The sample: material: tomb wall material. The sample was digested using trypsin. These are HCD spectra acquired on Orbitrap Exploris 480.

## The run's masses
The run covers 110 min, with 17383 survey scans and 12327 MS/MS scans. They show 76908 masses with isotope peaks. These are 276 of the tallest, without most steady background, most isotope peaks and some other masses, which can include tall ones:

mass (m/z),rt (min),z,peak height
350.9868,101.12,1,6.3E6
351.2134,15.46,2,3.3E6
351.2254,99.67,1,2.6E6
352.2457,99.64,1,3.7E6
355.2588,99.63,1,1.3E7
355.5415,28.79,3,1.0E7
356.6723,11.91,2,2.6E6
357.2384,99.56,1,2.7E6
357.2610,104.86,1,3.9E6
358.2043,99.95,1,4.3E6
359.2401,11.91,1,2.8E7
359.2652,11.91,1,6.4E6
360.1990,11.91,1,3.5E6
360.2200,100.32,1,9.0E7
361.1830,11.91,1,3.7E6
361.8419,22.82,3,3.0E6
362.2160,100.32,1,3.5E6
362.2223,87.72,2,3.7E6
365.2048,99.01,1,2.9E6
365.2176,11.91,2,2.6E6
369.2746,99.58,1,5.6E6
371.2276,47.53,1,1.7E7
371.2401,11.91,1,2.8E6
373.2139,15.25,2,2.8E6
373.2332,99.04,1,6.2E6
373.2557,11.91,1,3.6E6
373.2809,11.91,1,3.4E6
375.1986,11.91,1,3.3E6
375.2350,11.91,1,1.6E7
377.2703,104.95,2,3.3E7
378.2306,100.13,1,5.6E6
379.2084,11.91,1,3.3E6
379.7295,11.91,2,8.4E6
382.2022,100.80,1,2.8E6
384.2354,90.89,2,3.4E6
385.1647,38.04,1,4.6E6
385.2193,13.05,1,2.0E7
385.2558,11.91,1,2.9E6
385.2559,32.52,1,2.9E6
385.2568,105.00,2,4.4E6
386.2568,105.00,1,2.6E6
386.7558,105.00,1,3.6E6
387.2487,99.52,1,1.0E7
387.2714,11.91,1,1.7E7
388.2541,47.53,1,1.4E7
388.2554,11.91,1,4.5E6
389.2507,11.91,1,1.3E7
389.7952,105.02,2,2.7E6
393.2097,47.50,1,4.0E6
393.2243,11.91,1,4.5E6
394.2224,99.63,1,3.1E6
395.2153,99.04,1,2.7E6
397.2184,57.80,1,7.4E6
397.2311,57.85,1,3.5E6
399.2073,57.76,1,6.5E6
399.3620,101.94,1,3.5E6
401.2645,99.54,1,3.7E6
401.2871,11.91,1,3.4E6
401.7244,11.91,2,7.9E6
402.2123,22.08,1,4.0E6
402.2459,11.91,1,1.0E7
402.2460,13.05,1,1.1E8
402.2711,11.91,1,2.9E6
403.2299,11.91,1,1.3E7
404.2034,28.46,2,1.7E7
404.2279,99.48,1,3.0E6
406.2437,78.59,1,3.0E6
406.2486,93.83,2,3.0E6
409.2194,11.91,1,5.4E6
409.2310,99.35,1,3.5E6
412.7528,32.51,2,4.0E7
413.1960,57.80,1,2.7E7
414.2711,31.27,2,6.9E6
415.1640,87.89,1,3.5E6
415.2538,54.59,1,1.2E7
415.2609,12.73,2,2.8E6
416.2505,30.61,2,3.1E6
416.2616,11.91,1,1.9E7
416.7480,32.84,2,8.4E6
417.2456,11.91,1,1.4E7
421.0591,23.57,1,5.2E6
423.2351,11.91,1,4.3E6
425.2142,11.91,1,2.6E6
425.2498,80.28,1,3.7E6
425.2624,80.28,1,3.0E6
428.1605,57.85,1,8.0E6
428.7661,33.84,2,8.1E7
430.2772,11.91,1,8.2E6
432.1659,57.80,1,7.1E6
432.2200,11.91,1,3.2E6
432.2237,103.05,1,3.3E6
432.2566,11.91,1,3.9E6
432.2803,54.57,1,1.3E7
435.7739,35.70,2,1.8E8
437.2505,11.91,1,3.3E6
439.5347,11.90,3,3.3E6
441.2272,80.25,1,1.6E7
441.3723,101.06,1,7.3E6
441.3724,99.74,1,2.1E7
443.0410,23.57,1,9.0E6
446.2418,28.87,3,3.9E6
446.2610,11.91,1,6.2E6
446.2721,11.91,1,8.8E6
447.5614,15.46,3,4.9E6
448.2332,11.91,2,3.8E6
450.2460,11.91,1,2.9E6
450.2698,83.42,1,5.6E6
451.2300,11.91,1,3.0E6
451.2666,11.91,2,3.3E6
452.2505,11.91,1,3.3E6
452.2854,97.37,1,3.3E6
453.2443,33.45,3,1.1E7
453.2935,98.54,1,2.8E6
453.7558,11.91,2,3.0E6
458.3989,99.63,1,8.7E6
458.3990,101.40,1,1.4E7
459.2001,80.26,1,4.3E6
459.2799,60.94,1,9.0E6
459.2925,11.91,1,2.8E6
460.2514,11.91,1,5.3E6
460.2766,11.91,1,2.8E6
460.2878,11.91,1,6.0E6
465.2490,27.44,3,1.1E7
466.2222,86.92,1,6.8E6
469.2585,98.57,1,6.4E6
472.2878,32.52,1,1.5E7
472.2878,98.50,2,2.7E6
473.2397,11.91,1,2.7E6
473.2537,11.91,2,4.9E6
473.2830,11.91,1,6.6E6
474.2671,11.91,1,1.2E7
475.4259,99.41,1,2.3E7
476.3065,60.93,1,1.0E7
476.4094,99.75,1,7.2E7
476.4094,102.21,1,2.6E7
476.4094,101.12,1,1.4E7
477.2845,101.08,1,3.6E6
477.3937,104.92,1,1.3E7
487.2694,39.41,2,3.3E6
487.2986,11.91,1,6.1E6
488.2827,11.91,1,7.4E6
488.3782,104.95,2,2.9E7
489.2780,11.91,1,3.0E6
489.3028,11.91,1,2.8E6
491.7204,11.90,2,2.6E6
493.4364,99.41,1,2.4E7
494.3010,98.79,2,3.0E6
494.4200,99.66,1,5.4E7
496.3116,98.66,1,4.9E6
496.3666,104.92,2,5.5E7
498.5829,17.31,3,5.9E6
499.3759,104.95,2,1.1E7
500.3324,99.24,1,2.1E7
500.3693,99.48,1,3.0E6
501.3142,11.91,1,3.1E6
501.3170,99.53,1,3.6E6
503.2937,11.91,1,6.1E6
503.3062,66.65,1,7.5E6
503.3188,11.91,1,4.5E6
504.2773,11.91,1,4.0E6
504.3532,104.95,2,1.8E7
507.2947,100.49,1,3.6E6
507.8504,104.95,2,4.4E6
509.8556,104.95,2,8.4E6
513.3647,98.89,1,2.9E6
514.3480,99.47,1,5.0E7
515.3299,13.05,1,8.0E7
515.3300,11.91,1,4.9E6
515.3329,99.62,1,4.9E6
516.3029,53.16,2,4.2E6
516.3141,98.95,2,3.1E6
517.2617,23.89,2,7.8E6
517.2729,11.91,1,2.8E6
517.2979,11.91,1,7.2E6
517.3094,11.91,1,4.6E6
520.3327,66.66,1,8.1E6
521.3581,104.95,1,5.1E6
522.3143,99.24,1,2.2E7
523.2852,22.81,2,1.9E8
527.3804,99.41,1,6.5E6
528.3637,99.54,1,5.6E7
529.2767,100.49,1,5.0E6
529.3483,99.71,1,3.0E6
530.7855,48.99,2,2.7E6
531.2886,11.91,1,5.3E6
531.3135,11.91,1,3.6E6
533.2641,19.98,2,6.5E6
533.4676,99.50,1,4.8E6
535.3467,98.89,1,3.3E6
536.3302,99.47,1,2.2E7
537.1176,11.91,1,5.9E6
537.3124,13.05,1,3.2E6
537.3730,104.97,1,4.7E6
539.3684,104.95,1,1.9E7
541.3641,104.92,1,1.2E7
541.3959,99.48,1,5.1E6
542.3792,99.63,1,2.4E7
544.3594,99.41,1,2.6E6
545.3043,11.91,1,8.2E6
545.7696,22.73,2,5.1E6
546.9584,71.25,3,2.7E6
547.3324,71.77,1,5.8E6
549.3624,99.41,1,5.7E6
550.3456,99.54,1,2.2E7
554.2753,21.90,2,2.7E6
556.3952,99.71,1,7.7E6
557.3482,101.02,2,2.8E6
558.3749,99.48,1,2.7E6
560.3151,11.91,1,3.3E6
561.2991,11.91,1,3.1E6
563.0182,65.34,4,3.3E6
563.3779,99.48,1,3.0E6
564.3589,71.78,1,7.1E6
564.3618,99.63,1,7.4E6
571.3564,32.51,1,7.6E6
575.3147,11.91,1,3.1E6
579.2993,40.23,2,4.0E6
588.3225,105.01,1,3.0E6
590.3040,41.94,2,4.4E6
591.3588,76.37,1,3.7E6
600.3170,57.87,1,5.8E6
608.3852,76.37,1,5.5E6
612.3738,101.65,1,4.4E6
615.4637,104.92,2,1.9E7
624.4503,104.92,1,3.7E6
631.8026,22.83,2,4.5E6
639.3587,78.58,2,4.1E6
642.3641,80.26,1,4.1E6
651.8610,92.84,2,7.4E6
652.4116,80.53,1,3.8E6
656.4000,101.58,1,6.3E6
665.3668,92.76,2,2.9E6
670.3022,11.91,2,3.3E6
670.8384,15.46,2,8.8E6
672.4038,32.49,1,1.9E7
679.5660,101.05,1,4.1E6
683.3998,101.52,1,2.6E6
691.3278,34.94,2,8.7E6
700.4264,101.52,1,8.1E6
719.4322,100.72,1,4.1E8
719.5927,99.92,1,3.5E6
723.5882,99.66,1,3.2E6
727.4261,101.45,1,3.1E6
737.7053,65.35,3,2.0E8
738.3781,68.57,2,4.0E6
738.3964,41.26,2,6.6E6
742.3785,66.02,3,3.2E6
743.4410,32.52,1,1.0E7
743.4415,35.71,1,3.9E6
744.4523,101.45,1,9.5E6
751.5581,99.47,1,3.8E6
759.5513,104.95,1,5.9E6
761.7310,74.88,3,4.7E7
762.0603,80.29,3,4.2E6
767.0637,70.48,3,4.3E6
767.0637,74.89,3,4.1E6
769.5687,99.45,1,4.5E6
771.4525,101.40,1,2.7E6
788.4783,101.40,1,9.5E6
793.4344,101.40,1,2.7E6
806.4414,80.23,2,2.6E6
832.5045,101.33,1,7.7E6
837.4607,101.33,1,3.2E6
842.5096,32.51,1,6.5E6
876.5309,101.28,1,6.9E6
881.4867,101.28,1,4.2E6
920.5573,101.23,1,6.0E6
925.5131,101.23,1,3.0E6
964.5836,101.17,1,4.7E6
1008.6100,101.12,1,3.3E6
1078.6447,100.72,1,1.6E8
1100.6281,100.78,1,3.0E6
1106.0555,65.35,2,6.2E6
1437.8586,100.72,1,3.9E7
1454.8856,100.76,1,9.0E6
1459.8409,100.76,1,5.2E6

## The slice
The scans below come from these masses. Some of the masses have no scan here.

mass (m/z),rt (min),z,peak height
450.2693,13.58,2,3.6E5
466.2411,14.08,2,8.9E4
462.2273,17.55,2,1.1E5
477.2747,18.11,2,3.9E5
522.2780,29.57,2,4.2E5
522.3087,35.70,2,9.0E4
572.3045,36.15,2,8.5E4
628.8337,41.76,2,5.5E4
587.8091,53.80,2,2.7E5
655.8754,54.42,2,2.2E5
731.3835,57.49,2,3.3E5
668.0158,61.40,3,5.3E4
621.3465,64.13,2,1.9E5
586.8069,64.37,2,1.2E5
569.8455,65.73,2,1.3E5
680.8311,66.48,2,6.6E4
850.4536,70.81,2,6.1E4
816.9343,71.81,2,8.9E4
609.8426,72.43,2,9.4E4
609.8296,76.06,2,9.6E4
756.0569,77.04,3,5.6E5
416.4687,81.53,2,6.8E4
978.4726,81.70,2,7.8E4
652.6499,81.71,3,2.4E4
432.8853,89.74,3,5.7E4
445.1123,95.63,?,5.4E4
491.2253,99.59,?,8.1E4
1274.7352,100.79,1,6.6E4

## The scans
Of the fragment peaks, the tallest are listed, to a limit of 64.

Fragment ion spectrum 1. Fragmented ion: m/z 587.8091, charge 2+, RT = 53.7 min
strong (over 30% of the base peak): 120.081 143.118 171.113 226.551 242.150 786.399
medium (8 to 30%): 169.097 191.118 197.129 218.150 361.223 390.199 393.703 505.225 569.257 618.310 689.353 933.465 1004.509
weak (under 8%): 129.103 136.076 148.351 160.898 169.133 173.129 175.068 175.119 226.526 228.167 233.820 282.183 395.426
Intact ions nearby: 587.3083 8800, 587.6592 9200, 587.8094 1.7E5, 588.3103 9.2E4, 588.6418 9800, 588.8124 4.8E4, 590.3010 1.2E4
Assignments: Imm-F 120.081, y1-H2O 129.103, a2 143.118, int(PA) 169.097, b2 171.113, y2 218.150, b3 242.150, int(PAL) 282.183, y4 390.199, y8++ 393.703, y5 505.225, int(PALN(+0.98)GD) 569.257, y6 618.310, y7 689.353, y8 786.399, y9 933.465, y10 1004.509
Best candidate: VAAFPALN(+0.98)GDAK (prob. 0.99)

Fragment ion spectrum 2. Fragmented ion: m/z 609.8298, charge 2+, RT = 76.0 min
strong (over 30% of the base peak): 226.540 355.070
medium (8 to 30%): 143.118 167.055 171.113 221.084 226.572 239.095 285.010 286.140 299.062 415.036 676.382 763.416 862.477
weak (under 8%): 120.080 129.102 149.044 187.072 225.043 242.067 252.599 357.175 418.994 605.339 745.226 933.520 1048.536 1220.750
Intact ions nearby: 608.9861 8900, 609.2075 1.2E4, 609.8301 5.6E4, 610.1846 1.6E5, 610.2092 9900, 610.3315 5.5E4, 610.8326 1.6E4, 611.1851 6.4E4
Assignments: a2 143.118, b2 171.113, b3 286.140, b4 357.175, y6 763.416, y7 862.477, y8 933.520, y9 1048.536
Best candidate: VADAVKVAM(+15.99)E(+14.02)R (prob. 0.25) or VADAVK(+14.02)VAM(+15.99)ER (prob. 0.10) or other (prob. 0.65)
The site of the modification is ambiguous.

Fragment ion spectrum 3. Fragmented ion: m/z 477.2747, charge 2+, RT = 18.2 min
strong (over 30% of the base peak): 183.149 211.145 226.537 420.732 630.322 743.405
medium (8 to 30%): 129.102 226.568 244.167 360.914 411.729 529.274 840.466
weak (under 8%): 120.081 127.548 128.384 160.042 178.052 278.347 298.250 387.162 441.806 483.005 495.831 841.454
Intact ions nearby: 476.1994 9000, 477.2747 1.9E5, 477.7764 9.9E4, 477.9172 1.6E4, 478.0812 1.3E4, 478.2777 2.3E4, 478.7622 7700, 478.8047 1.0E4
Assignments: y1-H2O 129.102, a2 183.149, b2 211.145, y2 244.167, int(TGNN) 387.162, y8-H2O++ 411.729, y8++ 420.732, y5 529.274, y6 630.322, y7 743.405, y8 840.466
Best candidate: IPITGNNPK (prob. 0.99)

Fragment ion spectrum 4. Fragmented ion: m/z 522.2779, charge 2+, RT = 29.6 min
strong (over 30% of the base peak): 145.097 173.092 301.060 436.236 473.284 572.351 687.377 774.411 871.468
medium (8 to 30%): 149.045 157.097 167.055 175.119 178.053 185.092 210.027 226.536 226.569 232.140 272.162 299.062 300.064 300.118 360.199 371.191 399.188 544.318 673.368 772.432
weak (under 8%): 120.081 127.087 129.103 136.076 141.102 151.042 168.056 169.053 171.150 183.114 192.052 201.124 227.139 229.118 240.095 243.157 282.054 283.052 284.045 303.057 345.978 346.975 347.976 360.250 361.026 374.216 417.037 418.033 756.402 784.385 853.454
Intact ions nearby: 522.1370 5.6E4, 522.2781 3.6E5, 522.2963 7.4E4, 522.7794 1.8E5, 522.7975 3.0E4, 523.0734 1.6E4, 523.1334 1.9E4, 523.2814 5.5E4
Assignments: a2 145.097, int(PS-CO) 157.097, b2 173.092, y1 175.119, int(PS) 185.092, y2 232.140, int(PSD) 300.118, y3 360.199, int(PSDV) 399.188, y8++ 436.236, y4 473.284, y5 572.351, y6 687.377, y7-H2O 756.402, y7 774.411, y8-H2O 853.454, y8 871.468
Best candidate: TAPSDVLQGR (prob. 0.99)

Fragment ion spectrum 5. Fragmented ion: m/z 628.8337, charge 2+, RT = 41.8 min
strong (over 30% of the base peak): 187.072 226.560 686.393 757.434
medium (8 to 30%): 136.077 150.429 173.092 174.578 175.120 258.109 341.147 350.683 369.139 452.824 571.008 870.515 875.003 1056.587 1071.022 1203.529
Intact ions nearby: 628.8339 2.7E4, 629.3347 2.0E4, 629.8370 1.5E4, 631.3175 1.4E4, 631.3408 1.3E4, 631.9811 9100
Assignments: a2 173.092, y1 175.120, int(GE) 187.072, b3 258.109, b4-H2O 369.139, y6 686.393, y7 757.434, y8 870.515, y10 1056.587
Best candidate: EAGEIAGLNVQR (prob. 0.99)

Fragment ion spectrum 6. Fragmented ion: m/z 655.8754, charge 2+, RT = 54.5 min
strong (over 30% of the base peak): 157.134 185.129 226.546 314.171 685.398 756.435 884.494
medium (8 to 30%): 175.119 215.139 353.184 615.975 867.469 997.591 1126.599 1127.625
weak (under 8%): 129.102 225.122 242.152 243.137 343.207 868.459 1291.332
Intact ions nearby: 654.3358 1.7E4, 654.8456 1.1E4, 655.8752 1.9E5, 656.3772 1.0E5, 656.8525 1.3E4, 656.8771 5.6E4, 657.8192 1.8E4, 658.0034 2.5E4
Assignments: a2 157.134, y1 175.119, b2 185.129, b3 314.171, y6 685.398, y7 756.435, y8-NH3 867.469, y8 884.494
Best candidate: ALELQAPSVVQR (prob. 0.99)

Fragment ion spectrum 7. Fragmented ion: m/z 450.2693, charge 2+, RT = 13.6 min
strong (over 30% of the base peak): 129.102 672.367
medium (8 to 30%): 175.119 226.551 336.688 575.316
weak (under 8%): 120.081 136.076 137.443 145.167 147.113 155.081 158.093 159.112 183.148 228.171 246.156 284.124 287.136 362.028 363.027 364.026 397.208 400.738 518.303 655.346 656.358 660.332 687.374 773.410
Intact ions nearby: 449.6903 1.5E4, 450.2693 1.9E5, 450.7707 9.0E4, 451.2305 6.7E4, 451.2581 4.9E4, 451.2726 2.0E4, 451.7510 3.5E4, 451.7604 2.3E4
Assignments: y1-NH3 158.093, y1 175.119, b2 228.171, y2 246.156, y6++ 336.688, y5 575.316, y6-NH3 655.346, y6 672.367
Best candidate: KVPESLAR (prob. 0.90)

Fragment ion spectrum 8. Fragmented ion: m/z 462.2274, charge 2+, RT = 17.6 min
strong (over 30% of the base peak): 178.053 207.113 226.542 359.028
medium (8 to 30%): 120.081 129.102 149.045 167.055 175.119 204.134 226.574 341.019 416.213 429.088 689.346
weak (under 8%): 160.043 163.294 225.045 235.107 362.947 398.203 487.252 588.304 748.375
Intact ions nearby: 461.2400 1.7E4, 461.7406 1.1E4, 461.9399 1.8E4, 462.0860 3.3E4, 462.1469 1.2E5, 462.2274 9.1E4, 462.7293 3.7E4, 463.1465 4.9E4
Assignments: Imm-F 120.081, y1-H2O 129.102, y2 204.134, a2 207.113, b2 235.107, y4-H2O 398.203, y4 416.213, y5 487.252, y6 588.304, y7 689.346
Best candidate: SFTTAPDGK (prob. 0.99)

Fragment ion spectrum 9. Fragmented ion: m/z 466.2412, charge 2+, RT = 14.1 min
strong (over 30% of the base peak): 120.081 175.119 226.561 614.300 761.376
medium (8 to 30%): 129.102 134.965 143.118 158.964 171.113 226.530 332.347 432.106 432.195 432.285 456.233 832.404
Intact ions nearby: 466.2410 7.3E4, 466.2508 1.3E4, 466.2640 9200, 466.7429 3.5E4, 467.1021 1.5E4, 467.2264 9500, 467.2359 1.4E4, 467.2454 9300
Assignments: Imm-F 120.081, a2 143.118, b2 171.113, y1 175.119, y4 456.233, y6 614.300, y7 761.376, y8 832.404
Best candidate: VAFGTSGHR (prob. 0.99)

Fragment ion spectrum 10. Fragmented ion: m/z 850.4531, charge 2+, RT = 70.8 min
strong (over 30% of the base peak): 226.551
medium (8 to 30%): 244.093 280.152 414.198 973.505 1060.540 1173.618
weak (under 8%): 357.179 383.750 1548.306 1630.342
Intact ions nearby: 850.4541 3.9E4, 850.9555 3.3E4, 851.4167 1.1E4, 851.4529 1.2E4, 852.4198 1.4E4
Assignments: b2 244.093, b3 357.179, b4 414.198, y10 973.505, y11 1060.540, y12 1173.618
Best candidate: DQLGIISGAAQSEALAR (prob. 0.90)

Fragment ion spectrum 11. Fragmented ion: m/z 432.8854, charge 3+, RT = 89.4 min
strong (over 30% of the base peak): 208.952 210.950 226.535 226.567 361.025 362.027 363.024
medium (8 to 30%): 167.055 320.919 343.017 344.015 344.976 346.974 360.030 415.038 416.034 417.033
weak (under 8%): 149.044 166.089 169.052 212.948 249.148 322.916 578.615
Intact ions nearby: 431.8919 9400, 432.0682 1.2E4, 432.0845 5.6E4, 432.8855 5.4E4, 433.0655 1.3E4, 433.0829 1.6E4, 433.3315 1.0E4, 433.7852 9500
Assignments: -
Best candidate: none found

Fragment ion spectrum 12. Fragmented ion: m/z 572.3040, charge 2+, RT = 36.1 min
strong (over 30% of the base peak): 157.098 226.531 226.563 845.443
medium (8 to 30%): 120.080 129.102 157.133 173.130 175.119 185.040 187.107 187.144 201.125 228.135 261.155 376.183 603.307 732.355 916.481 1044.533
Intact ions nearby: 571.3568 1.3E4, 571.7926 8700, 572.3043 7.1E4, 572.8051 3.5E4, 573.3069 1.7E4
Assignments: a2 129.102, b2 157.098, y1 175.119, b3 228.135, y7 845.443, y8 916.481, y10 1044.533
Best candidate: VGAADVDEVLR (prob. 0.90)

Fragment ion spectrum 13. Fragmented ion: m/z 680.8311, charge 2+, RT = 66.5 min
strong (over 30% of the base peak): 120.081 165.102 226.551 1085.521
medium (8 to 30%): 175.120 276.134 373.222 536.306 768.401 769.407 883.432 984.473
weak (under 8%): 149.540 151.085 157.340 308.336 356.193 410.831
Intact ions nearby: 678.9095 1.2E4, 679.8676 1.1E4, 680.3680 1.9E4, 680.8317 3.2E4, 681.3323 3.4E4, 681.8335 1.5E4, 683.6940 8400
Assignments: Imm-F 120.081, y1 175.120, b2 276.134, y3-NH3 356.193, y3 373.222, y6 768.401, y7 883.432, y8 984.473, y9 1085.521
Best candidate: FQTTDFFTPTR (prob. 0.99)

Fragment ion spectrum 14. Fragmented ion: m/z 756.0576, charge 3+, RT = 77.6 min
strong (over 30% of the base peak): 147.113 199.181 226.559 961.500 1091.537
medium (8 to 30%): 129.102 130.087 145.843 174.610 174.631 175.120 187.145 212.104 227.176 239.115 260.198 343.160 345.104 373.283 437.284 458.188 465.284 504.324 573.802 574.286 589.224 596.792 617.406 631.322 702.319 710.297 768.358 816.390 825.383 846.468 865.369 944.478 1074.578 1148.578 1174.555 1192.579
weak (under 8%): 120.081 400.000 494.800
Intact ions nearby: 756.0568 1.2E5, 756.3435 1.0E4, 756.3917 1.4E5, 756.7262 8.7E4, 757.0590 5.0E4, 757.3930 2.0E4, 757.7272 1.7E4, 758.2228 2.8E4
Assignments: Imm-F 120.081, y1-H2O 129.102, y1-NH3 130.087, y1 147.113, y3++ 187.145, a2 199.181, b2 227.176, int(TH) 239.115, y2 260.198, int(LDN) 343.160, int(DND) 345.104, y3 373.283, int(LDND) 458.188, b4 465.284, y4 504.324, b11++ 596.792, y5 617.406, b15-H2O++ 816.390, b15++ 825.383, y7 846.468, y8-NH3 944.478, y8 961.500, y9 1074.578, b10 1091.537, b11-H2O 1174.555, b11 1192.579
Best candidate: IITHPN(-17.03)FNGNTLDNDIMLIK (prob. 0.25) or IITHPNFN(-17.03)GNTLDNDIMLIK (prob. 0.25) or IITHPNFNGN(-17.03)TLDNDIMLIK (prob. 0.25) or other (prob. 0.25)
The site of the modification is ambiguous.

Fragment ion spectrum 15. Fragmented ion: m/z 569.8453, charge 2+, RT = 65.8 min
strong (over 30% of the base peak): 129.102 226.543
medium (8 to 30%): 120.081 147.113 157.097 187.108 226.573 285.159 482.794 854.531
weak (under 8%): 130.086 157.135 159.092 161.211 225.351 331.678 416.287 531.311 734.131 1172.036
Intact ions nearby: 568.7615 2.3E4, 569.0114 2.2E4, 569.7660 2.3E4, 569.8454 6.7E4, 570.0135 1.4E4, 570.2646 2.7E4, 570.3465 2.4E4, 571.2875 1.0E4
Assignments: a2 129.102, y1-NH3 130.086, y1 147.113, b2 157.097, b3 285.159, y4 416.287, y9-H2O++ 482.794, y5 531.311, y8 854.531
Best candidate: GVQPLLDAVVK (prob. 0.99)

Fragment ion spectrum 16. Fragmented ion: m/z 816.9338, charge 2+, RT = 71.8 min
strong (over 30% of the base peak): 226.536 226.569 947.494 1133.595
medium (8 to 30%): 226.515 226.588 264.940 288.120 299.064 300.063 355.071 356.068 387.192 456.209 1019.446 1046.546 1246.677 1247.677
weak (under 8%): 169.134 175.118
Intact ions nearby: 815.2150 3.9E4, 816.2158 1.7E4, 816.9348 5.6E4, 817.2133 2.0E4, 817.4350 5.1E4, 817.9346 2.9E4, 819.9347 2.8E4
Assignments: y1 175.118, b3 288.120, b4 387.192, y9 947.494, y10 1046.546, y11 1133.595, y12 1246.677, y12 isotope 1247.677
Best candidate: TGEVLSVPVGDAYLGR (prob. 0.90)

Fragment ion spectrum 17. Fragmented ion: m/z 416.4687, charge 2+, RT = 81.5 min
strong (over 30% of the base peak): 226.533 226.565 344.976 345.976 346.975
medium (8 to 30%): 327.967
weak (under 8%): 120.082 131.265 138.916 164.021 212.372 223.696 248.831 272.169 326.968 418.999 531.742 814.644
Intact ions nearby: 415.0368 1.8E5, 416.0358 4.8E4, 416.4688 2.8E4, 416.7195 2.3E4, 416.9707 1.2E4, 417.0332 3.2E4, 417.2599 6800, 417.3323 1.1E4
Assignments: -
Best candidate: unknown

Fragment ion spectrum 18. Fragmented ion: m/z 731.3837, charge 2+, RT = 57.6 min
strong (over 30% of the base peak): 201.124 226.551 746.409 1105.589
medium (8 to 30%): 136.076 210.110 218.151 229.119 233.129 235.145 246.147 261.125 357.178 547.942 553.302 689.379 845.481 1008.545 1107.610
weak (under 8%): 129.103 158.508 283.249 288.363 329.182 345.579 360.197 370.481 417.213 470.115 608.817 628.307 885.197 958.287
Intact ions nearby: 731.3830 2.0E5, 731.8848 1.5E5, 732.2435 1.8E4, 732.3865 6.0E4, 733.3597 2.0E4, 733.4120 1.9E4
Assignments: y1-H2O 129.103, Imm-Y 136.076, a2 201.124, y2 218.151, b2 229.119, int(PY-CO) 233.129, int(PY) 261.125, a3 329.182, b3 357.178, int(PYVG) 417.213, y10++ 553.302, y11-NH3++ 608.817, y6 689.379, y7 746.409, y8 845.481, y9 1008.545, y10 1105.589
Best candidate: DLQPYVGQTLEAK (prob. 0.99)

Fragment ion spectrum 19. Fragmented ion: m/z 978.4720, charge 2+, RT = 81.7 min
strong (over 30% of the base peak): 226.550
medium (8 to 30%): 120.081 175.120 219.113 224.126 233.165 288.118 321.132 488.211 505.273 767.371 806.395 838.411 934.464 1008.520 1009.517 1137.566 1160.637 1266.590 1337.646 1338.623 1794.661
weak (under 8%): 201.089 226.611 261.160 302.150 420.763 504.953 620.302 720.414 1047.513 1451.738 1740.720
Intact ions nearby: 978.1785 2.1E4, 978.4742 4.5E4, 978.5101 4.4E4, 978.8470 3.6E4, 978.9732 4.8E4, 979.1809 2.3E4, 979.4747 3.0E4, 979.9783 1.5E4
Assignments: Imm-F 120.081, y1 175.120, int(AE) 201.089, b2 219.113, int(TAD) 288.118, b3-H2O 302.150, b5-H2O 488.211, y5 505.273, y6 620.302, y7 767.371, y8 838.411, y9-NH3 934.464, y10 1008.520, y10 isotope 1009.517, y11 1137.566, y12 1266.590, y13 1337.646
Best candidate: AFTADLAEEGLAFDGSSVR (prob. 0.99)

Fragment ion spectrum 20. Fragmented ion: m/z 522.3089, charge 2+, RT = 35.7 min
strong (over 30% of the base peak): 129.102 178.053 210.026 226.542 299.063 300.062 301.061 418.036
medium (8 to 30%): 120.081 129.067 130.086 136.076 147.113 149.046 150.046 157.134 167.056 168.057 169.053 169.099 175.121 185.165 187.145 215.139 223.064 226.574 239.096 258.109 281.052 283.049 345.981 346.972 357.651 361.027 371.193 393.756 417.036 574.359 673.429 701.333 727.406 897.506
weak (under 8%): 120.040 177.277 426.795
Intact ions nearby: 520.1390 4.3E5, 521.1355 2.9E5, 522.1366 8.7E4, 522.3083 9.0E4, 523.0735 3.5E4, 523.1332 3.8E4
Assignments: b2 129.067, y1-H2O 129.102, y1-NH3 130.086, y1 147.113, b3 258.109, b4 371.193, y7++ 393.756, y5 574.359, y6 673.429, b7 727.406, b9 897.506
Best candidate: GAELVKEVAK (prob. 0.99)

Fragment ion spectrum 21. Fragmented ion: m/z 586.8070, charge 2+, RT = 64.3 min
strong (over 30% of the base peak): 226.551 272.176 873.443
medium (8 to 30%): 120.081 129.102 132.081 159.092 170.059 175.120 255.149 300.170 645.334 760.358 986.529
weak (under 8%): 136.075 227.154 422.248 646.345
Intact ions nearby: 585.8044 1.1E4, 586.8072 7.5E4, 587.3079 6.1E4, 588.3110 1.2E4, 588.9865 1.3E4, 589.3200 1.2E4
Assignments: -
Best candidate: unidentified

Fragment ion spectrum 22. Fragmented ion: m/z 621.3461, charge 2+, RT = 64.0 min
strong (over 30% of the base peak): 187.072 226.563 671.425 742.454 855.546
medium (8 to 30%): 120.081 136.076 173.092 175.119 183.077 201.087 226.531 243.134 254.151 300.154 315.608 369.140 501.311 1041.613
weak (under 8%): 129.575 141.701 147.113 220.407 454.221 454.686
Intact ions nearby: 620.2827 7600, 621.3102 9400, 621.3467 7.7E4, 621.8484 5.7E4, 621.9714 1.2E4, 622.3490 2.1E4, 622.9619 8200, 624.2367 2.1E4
Assignments: a2 173.092, y1 175.119, b2-H2O 183.077, int(GE) 187.072, b2 201.087, int(EI) 243.134, int(GEI) 300.154, b4-H2O 369.140, y4 501.311, y6 671.425, y7 742.454, y8 855.546, y10 1041.613
Best candidate: EAGEIAGLNVLR (prob. 0.99)

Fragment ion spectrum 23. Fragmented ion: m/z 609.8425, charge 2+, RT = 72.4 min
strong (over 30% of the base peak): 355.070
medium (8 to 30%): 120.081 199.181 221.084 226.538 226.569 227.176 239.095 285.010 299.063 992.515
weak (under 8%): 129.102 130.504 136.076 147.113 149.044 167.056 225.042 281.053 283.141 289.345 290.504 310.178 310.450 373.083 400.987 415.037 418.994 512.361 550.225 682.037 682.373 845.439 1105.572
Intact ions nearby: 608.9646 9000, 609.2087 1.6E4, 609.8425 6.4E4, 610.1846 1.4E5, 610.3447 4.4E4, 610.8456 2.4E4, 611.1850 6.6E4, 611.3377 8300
Assignments: Imm-F 120.081, y1-H2O 129.102, Imm-Y 136.076, y1 147.113, a2 199.181, b2 227.176, y2 310.178, y6 682.373, y7 845.439, y8 992.515, y9 1105.572
Best candidate: ILFYTGITYK (prob. 0.99)

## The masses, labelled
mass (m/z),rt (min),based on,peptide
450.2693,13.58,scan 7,KVPESLAR
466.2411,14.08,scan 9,VAFGTSGHR
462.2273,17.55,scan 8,SFTTAPDGK
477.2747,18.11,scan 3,IPITGNNPK
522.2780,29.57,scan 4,TAPSDVLQGR
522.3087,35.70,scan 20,GAELVKEVAK
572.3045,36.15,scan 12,VGAADVDEVLR
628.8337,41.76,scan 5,EAGEIAGLNVQR
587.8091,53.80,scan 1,VAAFPALN(+0.98)GDAK
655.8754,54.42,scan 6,ALELQAPSVVQR
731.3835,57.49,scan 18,DLQPYVGQTLEAK
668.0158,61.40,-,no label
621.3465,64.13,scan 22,EAGEIAGLNVLR
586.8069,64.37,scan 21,no label
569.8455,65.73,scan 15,GVQPLLDAVVK
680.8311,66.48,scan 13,FQTTDFFTPTR
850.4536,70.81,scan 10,DQLGIISGAAQSEALAR
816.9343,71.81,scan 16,TGEVLSVPVGDAYLGR
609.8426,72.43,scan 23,ILFYTGITYK
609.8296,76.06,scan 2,VADAVKVAM(+15.99)E(+14.02)R (only a guess)
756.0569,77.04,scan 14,IITHPN(-17.03)FNGNTLDNDIMLIK (only a guess)
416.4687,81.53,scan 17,no label
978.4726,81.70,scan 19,AFTADLAEEGLAFDGSSVR
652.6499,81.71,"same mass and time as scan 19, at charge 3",AFTADLAEEGLAFDGSSVR
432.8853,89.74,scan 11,no label
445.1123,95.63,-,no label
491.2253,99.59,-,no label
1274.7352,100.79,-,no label